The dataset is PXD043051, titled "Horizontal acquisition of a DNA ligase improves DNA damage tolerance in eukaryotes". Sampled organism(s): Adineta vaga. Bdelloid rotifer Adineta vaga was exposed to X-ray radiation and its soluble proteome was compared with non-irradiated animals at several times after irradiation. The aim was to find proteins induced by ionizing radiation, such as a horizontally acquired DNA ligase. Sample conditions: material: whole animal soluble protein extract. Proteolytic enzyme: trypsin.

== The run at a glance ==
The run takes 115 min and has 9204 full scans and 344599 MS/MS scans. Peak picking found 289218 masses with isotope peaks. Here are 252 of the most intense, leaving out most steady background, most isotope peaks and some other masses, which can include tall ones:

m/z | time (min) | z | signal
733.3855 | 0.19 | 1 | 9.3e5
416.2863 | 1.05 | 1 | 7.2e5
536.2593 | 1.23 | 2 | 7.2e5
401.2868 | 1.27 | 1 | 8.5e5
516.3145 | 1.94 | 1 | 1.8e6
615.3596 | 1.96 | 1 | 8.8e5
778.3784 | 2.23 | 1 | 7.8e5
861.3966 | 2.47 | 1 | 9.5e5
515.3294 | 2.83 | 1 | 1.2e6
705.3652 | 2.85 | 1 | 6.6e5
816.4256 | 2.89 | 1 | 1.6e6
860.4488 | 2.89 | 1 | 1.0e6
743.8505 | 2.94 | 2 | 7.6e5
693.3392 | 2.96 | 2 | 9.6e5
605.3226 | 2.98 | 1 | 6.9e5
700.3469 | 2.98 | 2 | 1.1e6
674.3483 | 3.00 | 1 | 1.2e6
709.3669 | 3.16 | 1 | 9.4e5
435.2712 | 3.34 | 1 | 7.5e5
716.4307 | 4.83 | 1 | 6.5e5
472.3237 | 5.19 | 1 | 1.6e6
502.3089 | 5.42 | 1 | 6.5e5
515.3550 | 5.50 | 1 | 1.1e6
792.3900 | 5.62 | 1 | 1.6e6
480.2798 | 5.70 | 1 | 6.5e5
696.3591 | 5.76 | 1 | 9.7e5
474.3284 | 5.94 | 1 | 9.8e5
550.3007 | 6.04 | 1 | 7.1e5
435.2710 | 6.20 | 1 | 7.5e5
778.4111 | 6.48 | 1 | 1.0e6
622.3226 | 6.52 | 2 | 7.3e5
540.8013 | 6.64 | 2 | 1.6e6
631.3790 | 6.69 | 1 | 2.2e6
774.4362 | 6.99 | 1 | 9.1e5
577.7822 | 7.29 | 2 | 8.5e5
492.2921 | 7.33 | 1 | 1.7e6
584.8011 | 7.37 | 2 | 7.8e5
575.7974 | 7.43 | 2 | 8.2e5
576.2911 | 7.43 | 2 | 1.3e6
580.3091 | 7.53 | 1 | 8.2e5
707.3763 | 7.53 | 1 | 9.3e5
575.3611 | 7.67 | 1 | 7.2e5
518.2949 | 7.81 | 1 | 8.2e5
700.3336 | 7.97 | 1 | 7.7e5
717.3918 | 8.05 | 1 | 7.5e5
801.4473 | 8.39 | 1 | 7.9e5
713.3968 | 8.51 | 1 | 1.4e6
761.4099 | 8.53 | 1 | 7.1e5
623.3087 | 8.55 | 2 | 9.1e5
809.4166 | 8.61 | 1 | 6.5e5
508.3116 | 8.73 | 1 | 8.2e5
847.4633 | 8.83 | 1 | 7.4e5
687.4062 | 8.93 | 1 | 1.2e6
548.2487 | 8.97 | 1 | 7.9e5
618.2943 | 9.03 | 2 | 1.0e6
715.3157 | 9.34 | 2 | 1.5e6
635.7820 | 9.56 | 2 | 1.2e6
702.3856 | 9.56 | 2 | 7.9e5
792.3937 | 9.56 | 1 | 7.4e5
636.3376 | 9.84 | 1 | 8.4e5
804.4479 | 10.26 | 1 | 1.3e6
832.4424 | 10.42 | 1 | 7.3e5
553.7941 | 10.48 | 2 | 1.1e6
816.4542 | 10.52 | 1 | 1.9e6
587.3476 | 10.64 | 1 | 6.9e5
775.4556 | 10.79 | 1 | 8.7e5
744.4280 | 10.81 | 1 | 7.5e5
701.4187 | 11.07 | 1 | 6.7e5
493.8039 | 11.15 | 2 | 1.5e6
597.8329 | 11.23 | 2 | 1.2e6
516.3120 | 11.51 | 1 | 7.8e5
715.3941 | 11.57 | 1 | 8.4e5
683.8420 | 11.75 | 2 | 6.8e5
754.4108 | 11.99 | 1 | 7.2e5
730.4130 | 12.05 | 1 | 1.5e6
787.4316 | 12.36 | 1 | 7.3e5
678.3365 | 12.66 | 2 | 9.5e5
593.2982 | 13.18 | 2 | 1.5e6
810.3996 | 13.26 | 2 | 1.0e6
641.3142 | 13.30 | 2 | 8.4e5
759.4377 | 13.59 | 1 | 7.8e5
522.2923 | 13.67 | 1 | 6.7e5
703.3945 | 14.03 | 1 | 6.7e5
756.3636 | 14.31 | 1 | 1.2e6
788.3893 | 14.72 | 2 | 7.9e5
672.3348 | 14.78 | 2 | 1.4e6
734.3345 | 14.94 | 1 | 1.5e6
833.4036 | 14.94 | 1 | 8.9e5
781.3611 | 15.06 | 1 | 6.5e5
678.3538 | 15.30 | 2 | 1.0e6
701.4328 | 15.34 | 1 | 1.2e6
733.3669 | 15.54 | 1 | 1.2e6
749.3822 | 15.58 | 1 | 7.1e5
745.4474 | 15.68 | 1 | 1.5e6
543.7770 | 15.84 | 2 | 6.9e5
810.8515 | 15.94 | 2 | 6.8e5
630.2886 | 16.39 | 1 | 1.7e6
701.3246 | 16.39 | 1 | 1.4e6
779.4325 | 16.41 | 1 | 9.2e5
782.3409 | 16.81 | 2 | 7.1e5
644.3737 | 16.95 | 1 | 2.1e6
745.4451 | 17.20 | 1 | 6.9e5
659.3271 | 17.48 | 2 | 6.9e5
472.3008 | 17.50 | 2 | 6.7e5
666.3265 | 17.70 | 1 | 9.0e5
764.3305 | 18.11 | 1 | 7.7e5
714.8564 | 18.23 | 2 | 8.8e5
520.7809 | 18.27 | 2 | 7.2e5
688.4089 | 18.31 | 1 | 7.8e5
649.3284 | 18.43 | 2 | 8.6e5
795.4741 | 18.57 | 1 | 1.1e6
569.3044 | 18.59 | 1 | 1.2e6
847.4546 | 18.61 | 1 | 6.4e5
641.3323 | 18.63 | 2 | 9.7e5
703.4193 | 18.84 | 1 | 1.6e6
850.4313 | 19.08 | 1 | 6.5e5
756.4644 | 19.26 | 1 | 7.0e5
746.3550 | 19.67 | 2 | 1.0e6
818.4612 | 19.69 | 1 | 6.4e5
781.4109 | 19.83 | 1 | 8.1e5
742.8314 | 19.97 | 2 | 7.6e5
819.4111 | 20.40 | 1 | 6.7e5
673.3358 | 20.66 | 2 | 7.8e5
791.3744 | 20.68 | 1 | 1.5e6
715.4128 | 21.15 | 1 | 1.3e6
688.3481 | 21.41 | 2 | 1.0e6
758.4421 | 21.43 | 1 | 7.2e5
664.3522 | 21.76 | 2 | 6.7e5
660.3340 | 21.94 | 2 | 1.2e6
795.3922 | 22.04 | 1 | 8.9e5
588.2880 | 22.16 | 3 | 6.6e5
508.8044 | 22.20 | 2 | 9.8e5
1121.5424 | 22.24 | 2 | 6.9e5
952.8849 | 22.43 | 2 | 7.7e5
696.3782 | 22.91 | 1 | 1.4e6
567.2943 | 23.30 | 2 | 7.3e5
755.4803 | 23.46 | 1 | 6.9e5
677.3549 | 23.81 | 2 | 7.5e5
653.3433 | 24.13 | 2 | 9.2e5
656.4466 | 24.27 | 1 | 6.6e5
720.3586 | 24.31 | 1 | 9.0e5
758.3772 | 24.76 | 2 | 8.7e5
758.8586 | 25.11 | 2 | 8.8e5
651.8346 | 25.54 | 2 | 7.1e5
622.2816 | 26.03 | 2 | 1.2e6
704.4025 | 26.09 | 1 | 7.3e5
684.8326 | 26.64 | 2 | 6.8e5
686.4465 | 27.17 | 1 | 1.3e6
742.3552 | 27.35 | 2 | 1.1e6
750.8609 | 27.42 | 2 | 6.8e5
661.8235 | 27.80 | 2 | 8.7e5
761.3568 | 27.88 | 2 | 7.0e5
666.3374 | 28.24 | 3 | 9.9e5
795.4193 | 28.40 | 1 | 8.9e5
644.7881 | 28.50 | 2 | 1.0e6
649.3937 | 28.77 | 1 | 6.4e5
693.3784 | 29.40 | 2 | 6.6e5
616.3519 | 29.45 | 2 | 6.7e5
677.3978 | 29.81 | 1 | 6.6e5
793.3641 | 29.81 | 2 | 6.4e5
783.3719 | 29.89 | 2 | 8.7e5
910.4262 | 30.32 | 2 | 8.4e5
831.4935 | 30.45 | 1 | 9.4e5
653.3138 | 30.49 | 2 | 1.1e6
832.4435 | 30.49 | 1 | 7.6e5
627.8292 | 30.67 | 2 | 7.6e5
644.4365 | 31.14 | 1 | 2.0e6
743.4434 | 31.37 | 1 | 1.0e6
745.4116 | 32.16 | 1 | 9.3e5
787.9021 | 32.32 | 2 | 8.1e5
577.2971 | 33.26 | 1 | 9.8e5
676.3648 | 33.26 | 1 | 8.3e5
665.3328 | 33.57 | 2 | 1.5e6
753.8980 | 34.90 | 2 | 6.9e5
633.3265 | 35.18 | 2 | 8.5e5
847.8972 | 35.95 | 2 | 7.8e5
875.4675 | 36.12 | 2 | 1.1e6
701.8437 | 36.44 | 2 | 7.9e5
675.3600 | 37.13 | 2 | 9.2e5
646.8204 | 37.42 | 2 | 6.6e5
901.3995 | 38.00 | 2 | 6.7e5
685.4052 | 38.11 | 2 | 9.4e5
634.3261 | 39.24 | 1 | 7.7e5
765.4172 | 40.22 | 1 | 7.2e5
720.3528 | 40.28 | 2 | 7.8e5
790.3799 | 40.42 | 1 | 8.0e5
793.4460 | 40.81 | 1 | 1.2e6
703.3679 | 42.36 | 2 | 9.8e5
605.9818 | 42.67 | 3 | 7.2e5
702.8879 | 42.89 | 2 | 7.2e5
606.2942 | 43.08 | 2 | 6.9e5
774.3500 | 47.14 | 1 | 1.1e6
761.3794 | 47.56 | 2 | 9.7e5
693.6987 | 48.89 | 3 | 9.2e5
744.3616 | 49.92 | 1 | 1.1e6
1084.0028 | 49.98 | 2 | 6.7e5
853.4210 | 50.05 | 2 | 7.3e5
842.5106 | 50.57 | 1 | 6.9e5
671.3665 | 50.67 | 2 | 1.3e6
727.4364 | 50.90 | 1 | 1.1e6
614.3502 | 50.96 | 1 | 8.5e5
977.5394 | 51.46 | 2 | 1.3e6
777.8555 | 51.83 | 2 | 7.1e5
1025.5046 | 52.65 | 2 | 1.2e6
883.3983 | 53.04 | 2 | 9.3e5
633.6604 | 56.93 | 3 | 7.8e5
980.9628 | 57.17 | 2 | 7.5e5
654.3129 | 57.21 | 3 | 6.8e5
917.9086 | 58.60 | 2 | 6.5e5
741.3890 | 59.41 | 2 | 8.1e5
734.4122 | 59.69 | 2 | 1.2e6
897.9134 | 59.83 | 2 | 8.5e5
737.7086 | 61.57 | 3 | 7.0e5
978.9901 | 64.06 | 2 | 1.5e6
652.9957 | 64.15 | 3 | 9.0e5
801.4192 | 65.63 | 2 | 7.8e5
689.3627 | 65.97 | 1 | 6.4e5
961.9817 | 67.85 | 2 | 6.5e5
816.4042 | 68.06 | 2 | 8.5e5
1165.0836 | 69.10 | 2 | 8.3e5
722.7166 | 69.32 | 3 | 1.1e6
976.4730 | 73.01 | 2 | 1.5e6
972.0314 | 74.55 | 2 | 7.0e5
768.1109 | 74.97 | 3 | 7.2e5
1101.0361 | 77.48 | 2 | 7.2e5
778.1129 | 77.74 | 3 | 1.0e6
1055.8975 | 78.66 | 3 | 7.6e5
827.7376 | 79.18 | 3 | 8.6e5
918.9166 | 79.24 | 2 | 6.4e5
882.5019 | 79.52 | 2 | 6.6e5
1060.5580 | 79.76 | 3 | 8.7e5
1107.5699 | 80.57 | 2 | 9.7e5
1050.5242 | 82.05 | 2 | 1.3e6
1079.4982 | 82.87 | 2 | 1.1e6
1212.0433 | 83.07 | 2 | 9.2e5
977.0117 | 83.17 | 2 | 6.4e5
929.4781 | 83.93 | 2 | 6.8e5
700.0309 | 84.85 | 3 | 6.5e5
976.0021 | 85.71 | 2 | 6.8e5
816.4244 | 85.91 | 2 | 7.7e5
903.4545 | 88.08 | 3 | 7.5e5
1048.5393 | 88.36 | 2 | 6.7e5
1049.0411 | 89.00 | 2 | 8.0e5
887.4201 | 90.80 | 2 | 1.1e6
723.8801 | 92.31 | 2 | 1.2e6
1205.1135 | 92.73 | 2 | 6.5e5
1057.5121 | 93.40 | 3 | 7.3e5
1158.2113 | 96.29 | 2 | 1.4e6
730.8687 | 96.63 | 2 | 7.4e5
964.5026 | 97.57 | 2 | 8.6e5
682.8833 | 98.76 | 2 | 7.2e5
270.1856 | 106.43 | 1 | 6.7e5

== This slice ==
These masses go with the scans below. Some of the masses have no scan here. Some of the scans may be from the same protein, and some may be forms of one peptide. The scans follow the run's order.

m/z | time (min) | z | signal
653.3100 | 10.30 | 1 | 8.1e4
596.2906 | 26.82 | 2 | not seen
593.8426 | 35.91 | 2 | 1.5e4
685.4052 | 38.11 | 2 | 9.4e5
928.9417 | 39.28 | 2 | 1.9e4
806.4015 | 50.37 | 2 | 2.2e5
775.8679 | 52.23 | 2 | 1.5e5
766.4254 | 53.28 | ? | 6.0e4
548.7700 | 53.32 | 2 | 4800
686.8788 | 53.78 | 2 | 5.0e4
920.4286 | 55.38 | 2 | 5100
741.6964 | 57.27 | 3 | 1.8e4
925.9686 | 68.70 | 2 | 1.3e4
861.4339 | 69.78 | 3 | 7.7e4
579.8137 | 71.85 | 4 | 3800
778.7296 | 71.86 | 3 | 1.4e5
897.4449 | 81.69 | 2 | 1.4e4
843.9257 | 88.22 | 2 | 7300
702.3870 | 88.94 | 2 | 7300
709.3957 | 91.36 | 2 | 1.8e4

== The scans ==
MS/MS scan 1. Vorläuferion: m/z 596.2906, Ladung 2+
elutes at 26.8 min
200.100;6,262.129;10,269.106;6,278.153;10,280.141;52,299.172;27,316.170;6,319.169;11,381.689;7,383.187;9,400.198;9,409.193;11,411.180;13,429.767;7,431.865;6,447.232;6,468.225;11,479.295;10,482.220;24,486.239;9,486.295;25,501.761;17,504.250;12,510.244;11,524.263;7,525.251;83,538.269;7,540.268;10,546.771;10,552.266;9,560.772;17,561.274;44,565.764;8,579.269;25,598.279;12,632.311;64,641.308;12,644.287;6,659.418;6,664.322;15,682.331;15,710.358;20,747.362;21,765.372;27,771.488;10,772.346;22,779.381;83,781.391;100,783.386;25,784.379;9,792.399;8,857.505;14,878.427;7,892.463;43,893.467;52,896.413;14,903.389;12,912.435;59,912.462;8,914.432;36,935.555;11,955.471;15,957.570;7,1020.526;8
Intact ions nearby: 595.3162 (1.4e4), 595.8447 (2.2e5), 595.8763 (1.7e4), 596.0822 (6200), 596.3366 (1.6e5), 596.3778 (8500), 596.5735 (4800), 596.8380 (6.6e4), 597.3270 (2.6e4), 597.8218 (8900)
Candidate: AAHMALSTMMK
ID confidence: 99%
Peak identities:
y2+	278.15
y3+	409.19
y4+	510.24
y6+	710.36
y7+	781.39
y8+	912.44
y9++	525.25
y10++	560.77
b3+	280.14
b4+	411.18
b5+	482.22
b7+	682.33
b8+	783.39
b9+	914.43
y5-H2O+	579.27
y10-NH3++	552.27
b3-H2O+	262.13
b7-H2O+	664.32
b8-H2O+	765.37
b8-H2O++	383.19
b9-H2O+	896.41
internal-HM	269.11
internal-MAL	316.17

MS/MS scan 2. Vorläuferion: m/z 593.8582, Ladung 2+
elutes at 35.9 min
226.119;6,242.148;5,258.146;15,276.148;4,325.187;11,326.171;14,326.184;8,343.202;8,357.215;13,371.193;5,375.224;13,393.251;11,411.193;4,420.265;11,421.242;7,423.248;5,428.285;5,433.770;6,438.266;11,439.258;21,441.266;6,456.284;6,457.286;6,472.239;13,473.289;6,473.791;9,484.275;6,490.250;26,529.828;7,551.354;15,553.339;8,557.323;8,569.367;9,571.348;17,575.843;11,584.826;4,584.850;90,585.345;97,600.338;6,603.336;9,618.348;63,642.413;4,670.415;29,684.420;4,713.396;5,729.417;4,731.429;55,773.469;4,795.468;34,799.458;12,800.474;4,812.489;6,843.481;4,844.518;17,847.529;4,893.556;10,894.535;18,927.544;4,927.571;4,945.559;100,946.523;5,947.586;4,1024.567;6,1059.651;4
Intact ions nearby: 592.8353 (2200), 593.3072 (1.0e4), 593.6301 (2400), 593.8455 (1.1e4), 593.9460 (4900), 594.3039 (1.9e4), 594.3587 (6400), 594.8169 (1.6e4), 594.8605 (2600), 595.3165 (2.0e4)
Candidate: IQTLLTQIEK
ID confidence: 90%
Other possibilities: QITLLTQIEK (prob. 5%)
Peak identities (best match):
y5+	618.35
y6+	731.43
y7+	844.52
y8+	945.56
y8++	473.29
b2+	242.15
b3+	343.20
b4+	456.28
b5+	569.37
b6+	670.42
y2-H2O+	258.15
y5-H2O+	600.34
y6-H2O++	357.22
y8-H2O+	927.54
b3-H2O+	325.19
b3-NH3+	326.17
b4-H2O+	438.27
b4-NH3+	439.26
b5-H2O+	551.35
b8-H2O+	893.56
b8-NH3+	894.54
a4+	428.29
prec-H2O++	584.85
prec-NH3++	585.35
internal-QIE	371.19
internal-TQIE	472.24

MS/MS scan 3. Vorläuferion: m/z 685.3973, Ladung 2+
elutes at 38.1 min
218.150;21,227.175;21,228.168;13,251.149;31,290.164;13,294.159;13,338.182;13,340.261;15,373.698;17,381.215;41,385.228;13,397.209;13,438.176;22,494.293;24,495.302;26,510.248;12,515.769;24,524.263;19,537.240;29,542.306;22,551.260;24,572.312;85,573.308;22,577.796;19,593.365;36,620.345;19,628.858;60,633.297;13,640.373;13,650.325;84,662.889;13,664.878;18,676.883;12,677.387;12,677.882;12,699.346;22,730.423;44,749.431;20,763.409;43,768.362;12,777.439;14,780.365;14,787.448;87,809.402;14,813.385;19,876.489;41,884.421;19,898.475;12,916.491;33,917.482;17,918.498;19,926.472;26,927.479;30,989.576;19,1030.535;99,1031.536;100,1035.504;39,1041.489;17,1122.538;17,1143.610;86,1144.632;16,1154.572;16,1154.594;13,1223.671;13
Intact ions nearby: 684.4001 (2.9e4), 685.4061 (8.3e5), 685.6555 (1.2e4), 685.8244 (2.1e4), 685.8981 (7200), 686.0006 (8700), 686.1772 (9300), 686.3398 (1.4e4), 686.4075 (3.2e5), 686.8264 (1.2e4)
Candidate: ILINEGHVIYAK
ID confidence: 99%
Peak identities:
y2+	218.15
y3+	381.22
y4+	494.29
y5+	593.37
y6+	730.42
y7+	787.45
y8+	916.49
y9+	1030.54
y9++	515.77
y10+	1143.61
y10++	572.31
y11++	628.86
b2+	227.18
b3+	340.26
b6+	640.37
b7+	777.44
b8+	876.49
b9+	989.58
b9++	495.30
b11+	1223.67
y8-H2O+	898.48
y11-NH3++	620.35
a7+	749.43
prec-NH3++	676.88
internal-GHV	294.16
internal-NEGH	438.18
prec-NH3++ 13C	677.39
prec-NH3++ 13C2	677.88
y9+ 13C	1031.54

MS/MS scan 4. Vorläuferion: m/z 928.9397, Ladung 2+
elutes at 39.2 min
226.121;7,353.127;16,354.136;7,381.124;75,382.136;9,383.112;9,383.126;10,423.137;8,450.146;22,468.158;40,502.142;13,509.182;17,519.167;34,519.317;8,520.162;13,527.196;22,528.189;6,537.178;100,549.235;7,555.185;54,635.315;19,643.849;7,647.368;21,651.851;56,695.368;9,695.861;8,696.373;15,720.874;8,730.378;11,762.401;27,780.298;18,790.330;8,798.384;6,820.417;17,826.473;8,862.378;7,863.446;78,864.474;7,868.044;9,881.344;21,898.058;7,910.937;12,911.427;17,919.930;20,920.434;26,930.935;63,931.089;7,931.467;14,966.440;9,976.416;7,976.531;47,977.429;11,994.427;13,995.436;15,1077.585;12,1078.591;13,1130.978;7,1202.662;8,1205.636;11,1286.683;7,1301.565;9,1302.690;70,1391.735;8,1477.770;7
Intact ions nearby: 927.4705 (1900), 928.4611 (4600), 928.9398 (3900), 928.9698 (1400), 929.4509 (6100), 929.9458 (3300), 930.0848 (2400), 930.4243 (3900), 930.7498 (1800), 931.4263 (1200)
Candidate: C(+57.02)GYSSPQTLTDQSTAIK
ID confidence: 99%
Peak identities:
y5+	519.32
y6+	647.37
y7+	762.40
y8+	863.45
y9+	976.53
y10+	1077.59
y11+	1205.64
y12+	1302.69
y12++	651.85
y13++	695.37
y15++	820.42
b3+	381.12
b4+	468.16
b5+	555.19
b7+	780.30
b8+	881.34
b9+	994.43
y14-NH3++	730.38
b4-H2O+	450.15
b5-H2O+	537.18
b9-H2O+	976.42
a3+	353.13
a5+	527.20
a9+	966.44
prec-H2O++	919.93
prec-NH3++	920.43
internal-PQ	226.12
b9+ 13C	995.44
y10+ 13C	1078.59

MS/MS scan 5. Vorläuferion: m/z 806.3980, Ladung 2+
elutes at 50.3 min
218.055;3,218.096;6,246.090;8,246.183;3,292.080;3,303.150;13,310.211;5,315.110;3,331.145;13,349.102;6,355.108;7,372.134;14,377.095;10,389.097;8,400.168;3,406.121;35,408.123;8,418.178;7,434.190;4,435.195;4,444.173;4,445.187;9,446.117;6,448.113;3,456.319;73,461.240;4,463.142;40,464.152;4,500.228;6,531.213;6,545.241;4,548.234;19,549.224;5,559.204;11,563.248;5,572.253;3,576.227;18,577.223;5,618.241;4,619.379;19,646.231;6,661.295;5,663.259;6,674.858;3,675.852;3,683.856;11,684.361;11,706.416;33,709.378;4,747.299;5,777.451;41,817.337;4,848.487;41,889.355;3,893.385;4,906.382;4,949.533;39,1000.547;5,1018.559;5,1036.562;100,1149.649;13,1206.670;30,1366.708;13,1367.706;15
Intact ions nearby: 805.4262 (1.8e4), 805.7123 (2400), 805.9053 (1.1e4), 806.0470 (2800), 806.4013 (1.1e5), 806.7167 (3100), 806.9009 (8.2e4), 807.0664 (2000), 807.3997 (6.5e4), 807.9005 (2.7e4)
Candidate: unidentified

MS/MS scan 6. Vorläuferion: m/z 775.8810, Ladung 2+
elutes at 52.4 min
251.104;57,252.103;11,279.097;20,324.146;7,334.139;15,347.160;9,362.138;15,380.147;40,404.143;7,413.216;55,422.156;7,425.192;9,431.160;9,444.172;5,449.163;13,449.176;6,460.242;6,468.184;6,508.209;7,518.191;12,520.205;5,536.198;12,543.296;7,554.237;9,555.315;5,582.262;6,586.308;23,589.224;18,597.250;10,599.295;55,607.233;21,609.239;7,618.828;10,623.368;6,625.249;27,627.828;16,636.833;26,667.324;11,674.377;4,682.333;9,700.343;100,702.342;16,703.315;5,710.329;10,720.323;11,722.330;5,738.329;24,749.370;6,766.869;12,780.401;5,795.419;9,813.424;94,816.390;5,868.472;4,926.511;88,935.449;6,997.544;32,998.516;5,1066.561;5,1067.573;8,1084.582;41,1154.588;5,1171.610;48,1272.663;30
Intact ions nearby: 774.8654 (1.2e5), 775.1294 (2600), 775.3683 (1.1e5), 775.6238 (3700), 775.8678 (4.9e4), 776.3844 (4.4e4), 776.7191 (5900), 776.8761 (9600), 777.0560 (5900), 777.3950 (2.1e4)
Candidate: unassigned

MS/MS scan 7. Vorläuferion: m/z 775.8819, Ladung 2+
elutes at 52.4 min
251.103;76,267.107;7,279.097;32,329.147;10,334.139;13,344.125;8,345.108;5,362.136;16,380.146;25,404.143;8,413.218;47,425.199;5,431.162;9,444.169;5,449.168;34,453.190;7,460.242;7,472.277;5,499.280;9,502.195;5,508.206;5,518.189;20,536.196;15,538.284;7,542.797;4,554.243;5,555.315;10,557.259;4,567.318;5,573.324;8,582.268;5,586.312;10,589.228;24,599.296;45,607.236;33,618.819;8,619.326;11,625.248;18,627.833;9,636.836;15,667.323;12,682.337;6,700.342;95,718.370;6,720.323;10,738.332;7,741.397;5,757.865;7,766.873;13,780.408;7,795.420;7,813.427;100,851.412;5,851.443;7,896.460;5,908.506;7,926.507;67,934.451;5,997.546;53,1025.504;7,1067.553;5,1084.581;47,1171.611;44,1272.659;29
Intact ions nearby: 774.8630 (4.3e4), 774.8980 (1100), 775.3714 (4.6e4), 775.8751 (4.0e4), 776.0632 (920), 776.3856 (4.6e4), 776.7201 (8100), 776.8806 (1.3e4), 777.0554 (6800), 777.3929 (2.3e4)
Candidate: unassigned

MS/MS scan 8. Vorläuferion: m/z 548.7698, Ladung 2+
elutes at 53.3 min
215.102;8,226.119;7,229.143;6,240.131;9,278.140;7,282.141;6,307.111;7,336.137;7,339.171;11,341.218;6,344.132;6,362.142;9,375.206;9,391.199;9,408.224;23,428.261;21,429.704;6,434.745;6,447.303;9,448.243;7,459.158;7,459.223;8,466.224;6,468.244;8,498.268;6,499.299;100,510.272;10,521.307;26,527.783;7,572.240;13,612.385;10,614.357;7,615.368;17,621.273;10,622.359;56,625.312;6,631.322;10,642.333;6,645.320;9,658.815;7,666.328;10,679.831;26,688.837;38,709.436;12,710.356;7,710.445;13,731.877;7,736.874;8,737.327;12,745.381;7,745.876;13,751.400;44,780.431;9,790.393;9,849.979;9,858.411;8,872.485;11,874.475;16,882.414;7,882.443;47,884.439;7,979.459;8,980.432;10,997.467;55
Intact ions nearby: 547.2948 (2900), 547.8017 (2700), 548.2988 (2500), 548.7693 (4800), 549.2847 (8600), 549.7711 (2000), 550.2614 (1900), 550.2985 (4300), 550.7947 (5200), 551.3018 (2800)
Candidate: VDMETIFNK
ID confidence: 99%
Peak identities:
y3+	408.22
y4+	521.31
y5+	622.36
y6+	751.40
y7+	882.44
y8+	997.47
b2+	215.10
y3-NH3+	391.20
y8-H2O+	979.46
y8-NH3+	980.43
internal-IFN	375.21

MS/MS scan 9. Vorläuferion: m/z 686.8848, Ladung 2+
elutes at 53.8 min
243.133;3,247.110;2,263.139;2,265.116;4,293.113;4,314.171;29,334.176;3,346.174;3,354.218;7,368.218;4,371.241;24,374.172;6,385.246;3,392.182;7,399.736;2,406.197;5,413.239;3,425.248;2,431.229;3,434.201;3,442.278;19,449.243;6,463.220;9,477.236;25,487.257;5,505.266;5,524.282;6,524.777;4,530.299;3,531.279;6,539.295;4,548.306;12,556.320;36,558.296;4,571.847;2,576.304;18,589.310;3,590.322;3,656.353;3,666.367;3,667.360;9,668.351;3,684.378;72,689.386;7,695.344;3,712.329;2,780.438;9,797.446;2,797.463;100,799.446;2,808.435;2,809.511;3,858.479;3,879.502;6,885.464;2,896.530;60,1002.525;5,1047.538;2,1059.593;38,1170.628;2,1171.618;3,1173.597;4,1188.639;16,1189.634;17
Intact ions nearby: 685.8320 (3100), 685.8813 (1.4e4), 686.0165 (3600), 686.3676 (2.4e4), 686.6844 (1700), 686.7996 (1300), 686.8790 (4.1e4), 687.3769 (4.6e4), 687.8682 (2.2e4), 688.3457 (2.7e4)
Candidate: ALEYVLQNAPVR
ID confidence: 99%
Peak identities:
y3+	371.24
y4+	442.28
y5+	556.32
y6+	684.38
y7+	797.46
y8+	896.53
y9+	1059.59
y9++	530.30
y10+	1188.64
b3+	314.17
b4+	477.24
b5+	576.30
b6+	689.39
b9+	1002.53
y4-NH3+	425.25
y5-NH3+	539.30
y6-NH3++	334.18
y7-NH3+	780.44
y8-NH3+	879.50
y10-H2O+	1170.63
y10-NH3+	1171.62
b5-H2O+	558.30
a5+	548.31
internal-LE	243.13
internal-YV	263.14
internal-EY-CO	265.12
internal-EY	293.11
internal-EYV-H2O	374.17
internal-EYV	392.18
internal-LEY	406.20
internal-LEYV	505.27
y10+ 13C	1189.63

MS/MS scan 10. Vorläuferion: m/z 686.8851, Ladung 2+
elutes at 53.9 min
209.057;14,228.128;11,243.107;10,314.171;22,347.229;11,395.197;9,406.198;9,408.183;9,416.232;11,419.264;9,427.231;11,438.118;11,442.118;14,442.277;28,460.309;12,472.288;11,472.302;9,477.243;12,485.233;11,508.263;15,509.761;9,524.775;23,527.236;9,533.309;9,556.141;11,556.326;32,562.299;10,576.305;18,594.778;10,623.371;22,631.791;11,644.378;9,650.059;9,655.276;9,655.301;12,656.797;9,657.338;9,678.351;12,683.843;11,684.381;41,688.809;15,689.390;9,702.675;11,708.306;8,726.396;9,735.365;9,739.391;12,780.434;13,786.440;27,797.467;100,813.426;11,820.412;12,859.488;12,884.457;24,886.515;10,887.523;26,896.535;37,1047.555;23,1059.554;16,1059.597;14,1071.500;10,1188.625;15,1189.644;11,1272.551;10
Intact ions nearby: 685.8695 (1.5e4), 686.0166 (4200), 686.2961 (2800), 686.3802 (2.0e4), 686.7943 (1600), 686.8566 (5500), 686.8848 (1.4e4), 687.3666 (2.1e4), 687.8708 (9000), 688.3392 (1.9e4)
The same precursor as scan 9 and at about the same time. The peaks in common include scan 9's b5+, b6+, y4+, y5+, y6+, y7+, y8+ and y9+.
Candidate: ALEYVLQNAPVR
ID confidence: 99%
Peak identities:
y4+	442.28
y5+	556.33
y6+	684.38
y7+	797.47
y8+	896.54
y9+	1059.60
b3+	314.17
b5+	576.31
b6+	689.39
y7-NH3+	780.43
internal-LEY	406.20
internal-LQNA	427.23

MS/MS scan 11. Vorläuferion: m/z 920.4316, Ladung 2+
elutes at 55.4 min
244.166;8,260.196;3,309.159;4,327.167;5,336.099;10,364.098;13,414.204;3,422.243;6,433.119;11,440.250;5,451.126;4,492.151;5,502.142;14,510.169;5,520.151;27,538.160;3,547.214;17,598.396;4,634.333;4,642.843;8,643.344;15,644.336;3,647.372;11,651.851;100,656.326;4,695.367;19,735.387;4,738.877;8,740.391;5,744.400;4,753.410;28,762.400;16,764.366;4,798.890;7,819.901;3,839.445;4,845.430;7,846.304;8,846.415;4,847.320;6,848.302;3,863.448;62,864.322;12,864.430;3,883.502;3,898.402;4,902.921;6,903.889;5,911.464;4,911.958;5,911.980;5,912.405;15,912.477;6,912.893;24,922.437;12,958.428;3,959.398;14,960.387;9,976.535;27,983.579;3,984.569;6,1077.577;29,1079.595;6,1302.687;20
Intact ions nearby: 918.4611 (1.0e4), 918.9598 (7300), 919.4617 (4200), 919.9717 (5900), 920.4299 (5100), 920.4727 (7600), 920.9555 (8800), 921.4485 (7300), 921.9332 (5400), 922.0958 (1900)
Relative to scan 4, this peptide measures about 17.02 Da lighter. Shared peaks include that scan's y6+, y7+, y8+, y9+, y10+, y12+, y12++ and y13++. Shifted by that mass: scan 4's b3+ to 364.10, b5+ to 538.16, b8+ to 864.32.
Candidate: C(+39.99)GYSSPQTLTDQSTAIK
ID confidence: 70%
Other possibilities: something else (prob. 30%)
Peak identities:
y2+	260.20
y6+	647.37
y7+	762.40
y8+	863.45
y9+	976.54
y10+	1077.58
y12+	1302.69
y12++	651.85
y13++	695.37
y14++	738.88
b3+	364.10
b4+	451.13
b5+	538.16
b8+	864.32
y7-H2O+	744.40
y8-H2O+	845.43
y8-NH3+	846.42
y12-H2O++	642.84
y12-NH3++	643.34
b4-H2O+	433.12
b5-H2O+	520.15
b8-H2O+	846.30
b9-H2O+	959.40
b9-NH3+	960.39
a3+	336.10
internal-PQT	327.17
internal-PQTL	440.25
internal-PQTLTD	656.33

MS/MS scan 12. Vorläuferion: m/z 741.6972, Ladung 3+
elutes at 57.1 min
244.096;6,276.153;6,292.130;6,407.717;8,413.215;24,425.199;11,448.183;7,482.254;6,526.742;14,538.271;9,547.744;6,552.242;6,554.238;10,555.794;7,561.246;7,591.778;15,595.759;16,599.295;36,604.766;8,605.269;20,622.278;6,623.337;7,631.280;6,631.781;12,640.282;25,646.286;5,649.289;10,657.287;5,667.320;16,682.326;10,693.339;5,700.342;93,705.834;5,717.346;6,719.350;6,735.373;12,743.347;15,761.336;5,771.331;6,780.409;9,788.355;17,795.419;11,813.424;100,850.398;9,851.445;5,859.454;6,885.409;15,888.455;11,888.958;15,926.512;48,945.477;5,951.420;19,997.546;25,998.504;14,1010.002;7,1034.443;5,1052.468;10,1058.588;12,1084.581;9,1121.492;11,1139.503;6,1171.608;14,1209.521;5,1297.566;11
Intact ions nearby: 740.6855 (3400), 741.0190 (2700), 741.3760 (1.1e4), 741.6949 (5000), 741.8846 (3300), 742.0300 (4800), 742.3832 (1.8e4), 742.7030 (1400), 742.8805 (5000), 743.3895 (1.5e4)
Candidate: unknown

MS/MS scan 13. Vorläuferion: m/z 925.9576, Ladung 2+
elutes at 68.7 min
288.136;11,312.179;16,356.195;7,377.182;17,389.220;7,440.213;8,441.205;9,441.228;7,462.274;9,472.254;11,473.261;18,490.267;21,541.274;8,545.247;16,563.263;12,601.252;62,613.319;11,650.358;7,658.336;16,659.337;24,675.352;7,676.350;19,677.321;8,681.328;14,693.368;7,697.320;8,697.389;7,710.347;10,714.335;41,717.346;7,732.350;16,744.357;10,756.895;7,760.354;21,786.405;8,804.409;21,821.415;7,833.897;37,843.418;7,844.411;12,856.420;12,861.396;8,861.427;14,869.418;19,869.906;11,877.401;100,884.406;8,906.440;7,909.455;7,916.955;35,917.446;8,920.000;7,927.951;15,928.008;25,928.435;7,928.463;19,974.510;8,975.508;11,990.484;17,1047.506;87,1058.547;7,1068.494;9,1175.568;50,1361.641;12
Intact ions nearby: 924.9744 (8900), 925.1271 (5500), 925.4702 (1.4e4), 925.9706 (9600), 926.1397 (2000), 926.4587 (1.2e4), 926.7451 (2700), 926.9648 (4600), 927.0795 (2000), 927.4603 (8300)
Candidate: LAFGTWQGIYLC(+57.02)EHR
ID confidence: 99%
Peak identities:
y2+	312.18
y4+	601.25
y5+	714.34
y6+	877.40
y7+	990.48
y8+	1047.51
y9+	1175.57
y10+	1361.64
y10++	681.33
y12++	760.35
y13++	833.90
y14++	869.42
b4+	389.22
b5+	490.27
b6+	676.35
b7+	804.41
b8+	861.43
b9+	974.51
b5-H2O+	472.25
b6-H2O+	658.34
b7-H2O+	786.41
b8-H2O+	843.42
b8-NH3+	844.41
a5+	462.27
prec-H2O++	916.96
prec-NH3++	917.45
internal-TW	288.14
internal-AFGT	377.18

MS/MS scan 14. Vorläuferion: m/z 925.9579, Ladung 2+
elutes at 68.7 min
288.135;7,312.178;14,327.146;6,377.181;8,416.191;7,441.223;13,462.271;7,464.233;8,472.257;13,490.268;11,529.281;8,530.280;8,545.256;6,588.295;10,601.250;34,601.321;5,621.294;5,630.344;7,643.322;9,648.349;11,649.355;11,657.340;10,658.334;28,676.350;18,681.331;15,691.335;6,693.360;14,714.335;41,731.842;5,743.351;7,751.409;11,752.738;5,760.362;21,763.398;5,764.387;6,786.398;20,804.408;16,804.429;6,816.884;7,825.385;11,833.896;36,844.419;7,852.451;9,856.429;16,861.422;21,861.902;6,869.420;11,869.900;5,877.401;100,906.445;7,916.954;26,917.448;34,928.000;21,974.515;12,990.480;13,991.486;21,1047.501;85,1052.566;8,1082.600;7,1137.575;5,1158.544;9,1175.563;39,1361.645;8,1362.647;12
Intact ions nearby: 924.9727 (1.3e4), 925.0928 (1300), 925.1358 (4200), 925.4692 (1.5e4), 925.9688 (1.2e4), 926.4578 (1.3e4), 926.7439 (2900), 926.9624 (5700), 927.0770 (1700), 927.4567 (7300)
The same precursor as scan 13 and at about the same time. Shared peaks include that scan's y7+, y8+, y9+, y10+, y10++, y12++, y13++ and y14++.
Candidate: LAFGTWQGIYLC(+57.02)EHR
ID confidence: 99%
Peak identities:
y2+	312.18
y3+	441.22
y4+	601.25
y5+	714.34
y6+	877.40
y7+	990.48
y8+	1047.50
y9+	1175.56
y9++	588.30
y10+	1361.65
y10++	681.33
y11++	731.84
y12++	760.36
y13++	833.90
y14++	869.42
b5+	490.27
b6+	676.35
b7+	804.41
b8+	861.42
b9+	974.52
b10+	1137.58
y9-NH3+	1158.54
y13-NH3++	825.39
b5-H2O+	472.26
b6-H2O+	658.33
b7-H2O+	786.40
a5+	462.27
a6+	648.35
prec-H2O++	916.95
prec-NH3++	917.45
internal-TW	288.14
internal-AFGT	377.18
internal-TWQ	416.19
y10+ 13C	1362.65

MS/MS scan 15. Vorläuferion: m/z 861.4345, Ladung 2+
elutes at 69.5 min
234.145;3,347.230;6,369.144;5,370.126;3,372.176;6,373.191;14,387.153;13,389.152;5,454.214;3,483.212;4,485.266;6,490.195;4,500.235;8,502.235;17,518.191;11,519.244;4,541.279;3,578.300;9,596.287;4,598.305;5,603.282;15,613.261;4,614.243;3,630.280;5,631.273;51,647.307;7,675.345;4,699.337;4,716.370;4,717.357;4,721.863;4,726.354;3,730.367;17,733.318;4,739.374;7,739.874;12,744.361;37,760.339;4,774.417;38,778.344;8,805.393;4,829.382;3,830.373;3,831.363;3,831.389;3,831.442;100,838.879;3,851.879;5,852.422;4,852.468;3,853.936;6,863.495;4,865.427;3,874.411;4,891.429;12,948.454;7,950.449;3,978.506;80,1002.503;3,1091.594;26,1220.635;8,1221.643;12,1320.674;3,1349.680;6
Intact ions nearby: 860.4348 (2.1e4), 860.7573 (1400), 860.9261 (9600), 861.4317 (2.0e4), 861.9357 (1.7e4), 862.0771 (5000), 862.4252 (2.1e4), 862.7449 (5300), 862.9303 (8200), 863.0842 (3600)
Candidate: QMIEEQKSSTNVISK
ID confidence: 30%
Other possibilities: something else (prob. 70%)
Peak identities:
y2+	234.15
y3+	347.23
y10+	1091.59
y11+	1220.64
y12+	1349.68
y12++	675.35
b3+	373.19
b4+	502.24
b5+	631.27
b5-H2O+	613.26
b5-NH3+	614.24
b11-NH3++	630.28
a5+	603.28
prec-H2O++	852.42
internal-IEE	372.18
internal-EEQ	387.15
internal-IEEQ	500.24

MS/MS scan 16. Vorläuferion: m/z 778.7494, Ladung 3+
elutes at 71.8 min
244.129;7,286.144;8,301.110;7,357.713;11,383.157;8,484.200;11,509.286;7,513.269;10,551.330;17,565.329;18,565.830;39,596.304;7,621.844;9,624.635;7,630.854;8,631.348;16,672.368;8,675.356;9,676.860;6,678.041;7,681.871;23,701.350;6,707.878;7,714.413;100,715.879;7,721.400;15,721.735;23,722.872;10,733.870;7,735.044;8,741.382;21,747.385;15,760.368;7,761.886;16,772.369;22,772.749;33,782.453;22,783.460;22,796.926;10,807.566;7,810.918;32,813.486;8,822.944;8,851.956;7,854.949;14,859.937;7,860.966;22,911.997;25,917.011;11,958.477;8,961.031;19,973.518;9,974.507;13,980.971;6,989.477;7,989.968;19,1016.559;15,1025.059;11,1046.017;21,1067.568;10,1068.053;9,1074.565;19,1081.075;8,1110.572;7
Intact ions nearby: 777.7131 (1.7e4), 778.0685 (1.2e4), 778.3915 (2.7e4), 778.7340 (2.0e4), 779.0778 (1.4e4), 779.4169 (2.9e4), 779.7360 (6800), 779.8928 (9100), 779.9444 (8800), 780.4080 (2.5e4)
Candidate: GDLQVLRPHLMTC(+57.02)VPTILDR
ID confidence: 99%
Peak identities:
y6+	714.41
y6++	357.71
y7+	813.49
y8+	973.52
y9+	1074.57
y14++	854.95
y16++	961.03
y17++	1025.06
y18+++	721.40
b3+	286.14
b5+	513.27
b7+	782.45
b9+	1016.56
b10++	565.33
b11++	630.85
b14++	810.92
b11-H2O++	621.84
b12-H2O++	672.37
prec-H2O+++	772.75
y18+++ 13C	721.74
b7+ 13C	783.46

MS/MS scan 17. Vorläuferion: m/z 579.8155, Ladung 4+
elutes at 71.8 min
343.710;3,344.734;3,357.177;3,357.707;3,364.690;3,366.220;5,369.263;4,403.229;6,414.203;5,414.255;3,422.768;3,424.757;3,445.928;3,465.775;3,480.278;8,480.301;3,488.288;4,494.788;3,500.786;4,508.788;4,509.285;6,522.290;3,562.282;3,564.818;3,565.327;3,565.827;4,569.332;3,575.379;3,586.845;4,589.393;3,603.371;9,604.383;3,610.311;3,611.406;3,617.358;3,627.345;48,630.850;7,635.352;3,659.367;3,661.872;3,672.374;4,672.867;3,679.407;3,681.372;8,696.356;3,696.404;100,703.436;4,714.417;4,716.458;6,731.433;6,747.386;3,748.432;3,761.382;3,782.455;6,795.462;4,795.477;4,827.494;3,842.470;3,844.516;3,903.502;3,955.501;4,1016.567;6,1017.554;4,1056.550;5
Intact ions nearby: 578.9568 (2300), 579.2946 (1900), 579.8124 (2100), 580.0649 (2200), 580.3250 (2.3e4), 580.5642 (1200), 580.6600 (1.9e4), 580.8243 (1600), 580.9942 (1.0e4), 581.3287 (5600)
Candidate: unassigned

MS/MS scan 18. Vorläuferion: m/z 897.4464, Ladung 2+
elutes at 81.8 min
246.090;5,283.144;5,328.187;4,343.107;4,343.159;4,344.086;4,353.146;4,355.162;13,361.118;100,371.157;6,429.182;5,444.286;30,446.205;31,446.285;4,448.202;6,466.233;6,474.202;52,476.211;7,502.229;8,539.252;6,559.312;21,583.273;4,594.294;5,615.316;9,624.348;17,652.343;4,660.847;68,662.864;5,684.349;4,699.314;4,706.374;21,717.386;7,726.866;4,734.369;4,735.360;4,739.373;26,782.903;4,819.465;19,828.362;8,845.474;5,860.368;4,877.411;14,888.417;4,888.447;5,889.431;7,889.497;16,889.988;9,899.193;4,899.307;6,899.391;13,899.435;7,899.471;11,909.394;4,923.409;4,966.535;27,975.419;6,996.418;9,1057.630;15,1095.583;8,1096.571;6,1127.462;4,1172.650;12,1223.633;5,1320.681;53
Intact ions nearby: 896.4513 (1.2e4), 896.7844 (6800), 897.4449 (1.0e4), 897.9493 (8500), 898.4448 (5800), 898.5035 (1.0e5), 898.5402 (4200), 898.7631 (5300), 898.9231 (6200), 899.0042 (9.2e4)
Candidate: unidentified

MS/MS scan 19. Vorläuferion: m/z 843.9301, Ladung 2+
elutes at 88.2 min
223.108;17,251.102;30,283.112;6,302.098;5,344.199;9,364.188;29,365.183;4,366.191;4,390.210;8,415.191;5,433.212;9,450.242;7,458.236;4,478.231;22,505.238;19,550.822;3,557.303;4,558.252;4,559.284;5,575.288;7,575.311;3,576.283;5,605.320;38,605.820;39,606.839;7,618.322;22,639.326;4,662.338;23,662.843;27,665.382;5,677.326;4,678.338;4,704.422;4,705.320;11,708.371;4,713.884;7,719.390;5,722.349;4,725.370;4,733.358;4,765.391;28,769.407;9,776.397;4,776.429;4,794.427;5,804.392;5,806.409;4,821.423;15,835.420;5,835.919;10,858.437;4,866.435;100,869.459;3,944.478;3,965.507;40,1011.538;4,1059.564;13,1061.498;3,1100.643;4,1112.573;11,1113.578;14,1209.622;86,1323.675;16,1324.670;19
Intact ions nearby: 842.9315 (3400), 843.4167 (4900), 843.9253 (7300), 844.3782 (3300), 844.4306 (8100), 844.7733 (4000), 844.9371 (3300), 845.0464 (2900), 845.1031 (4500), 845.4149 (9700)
Candidate: SYINPFVTFLDNTR
ID confidence: 99%
Peak identities:
y3+	390.21
y4+	505.24
y5+	618.32
y6+	765.39
y7+	866.44
y8+	965.51
y9+	1112.57
y10+	1209.62
y10++	605.32
y11+	1323.68
y11++	662.34
b2+	251.10
b3+	364.19
b4+	478.23
b5+	575.29
b6+	722.35
b7+	821.42
b5-NH3+	558.25
b6-NH3+	705.32
b7-NH3+	804.39
a2+	223.11
prec-NH3++	835.42
internal-PFV	344.20
y10++ 13C	605.82
y11++ 13C	662.84
prec-NH3++ 13C	835.92
y9+ 13C	1113.58
y11+ 13C	1324.67

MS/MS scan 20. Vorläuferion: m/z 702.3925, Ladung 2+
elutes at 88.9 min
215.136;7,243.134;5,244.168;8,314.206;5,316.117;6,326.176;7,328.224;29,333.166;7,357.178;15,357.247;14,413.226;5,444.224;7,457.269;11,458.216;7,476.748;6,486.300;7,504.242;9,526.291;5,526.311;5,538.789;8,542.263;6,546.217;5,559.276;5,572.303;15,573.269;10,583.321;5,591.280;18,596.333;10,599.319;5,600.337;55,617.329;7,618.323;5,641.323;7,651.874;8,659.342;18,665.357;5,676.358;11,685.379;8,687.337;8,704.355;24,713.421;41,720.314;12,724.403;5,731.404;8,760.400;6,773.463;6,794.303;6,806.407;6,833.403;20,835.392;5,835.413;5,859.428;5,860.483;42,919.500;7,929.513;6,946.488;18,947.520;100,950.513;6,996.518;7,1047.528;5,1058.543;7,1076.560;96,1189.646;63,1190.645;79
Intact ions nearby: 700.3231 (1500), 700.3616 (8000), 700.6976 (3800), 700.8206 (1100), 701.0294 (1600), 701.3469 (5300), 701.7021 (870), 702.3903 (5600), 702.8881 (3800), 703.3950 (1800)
Candidate: TIIESFLDQLPK
ID confidence: 99%
Peak identities:
y2+	244.17
y3+	357.25
y5+	600.34
y6+	713.42
y7+	860.48
y8+	947.52
y9+	1076.56
y9++	538.79
y10+	1189.65
y11++	651.87
b2+	215.14
b3+	328.22
b4+	457.27
b9+	1047.53
y8-H2O+	929.51
y9-H2O+	1058.54
b5-H2O+	526.29
internal-IE	243.13
internal-LDQ	357.18
y10+ 13C	1190.65

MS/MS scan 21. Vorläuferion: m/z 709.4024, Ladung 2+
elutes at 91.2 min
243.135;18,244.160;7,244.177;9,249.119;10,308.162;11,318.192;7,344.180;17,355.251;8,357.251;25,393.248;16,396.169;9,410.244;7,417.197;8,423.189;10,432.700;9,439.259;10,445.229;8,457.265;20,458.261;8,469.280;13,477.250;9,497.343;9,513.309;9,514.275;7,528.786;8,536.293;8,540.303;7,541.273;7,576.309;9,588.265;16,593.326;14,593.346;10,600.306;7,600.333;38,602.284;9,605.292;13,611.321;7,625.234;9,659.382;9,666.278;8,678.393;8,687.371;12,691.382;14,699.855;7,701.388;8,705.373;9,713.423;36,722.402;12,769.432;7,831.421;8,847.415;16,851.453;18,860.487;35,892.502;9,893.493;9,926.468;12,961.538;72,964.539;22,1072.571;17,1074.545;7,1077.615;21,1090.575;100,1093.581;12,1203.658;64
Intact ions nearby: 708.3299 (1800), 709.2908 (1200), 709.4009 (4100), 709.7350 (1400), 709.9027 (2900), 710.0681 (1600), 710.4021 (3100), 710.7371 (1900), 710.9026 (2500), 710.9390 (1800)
Candidate: no confident match

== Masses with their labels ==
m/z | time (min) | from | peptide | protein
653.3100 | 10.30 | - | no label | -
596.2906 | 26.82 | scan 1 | AAHMALSTMMK | Phosphoribosyltransferase domain-containing protein (A0A813URM3)
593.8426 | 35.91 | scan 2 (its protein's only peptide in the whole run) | IQTLLTQIEK | Uncharacterized protein (A0A815VE43) (rests on one peptide)
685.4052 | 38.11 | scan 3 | ILINEGHVIYAK | Phosphoribosyltransferase domain-containing protein (A0A813URM3)
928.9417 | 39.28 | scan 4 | C(+57.02)GYSSPQTLTDQSTAIK | long-chain-fatty-acid--CoA ligase (A0A819QVU1)
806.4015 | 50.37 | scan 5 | no label | -
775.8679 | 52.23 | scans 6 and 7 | no label | -
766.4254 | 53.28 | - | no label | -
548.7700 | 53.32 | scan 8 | VDMETIFNK | Phosphoribosyltransferase domain-containing protein (A0A813URM3)
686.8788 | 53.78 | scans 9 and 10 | ALEYVLQNAPVR | Phosphoribosyltransferase domain-containing protein (A0A813URM3)
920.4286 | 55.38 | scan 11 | C(+39.99)GYSSPQTLTDQSTAIK (uncertain) | long-chain-fatty-acid--CoA ligase (A0A819QVU1), if the peptide is right
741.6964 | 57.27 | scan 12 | no label | -
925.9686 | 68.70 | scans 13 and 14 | LAFGTWQGIYLC(+57.02)EHR | a variant or close relative of Phosphoribosyltransferase domain-containing protein (A0A813URM3)
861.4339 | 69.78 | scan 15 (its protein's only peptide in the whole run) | QMIEEQKSSTNVISK (only a guess) | Uncharacterized protein (A0A819LQ85), if the peptide is right (rests on one peptide)
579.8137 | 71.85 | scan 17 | no label | -
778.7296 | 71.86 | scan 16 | GDLQVLRPHLMTC(+57.02)VPTILDR | long-chain-fatty-acid--CoA ligase (A0A819QVU1)
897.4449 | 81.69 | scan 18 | no label | -
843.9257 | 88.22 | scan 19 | SYINPFVTFLDNTR | Uncharacterized protein (A0A814U7F7)
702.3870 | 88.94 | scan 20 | TIIESFLDQLPK | Uncharacterized protein (A0A814U7F7)
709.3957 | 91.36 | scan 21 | no label | -

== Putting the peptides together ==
- Scans 1, 3, 8, 9, 10, 13 and 14: 5 peptides of Phosphoribosyltransferase domain-containing protein (XAT740_LOCUS4477, A0A813URM3, Adineta ricciae) or of its close relatives.
- Scans 4 and 16: 2 peptides of long-chain-fatty-acid--CoA ligase (IZO911_LOCUS33181, A0A819QVU1, Adineta steineri). These scans cover residues 387-403 and 408-427 of its 815 residues. Scan 11 may belong here too.
- Scans 19 and 20: 2 peptides of Uncharacterized protein (EDS130_LOCUS23538, A0A814U7F7, Adineta ricciae). These scans cover residues 308-321 and 489-500 of its 1002 residues.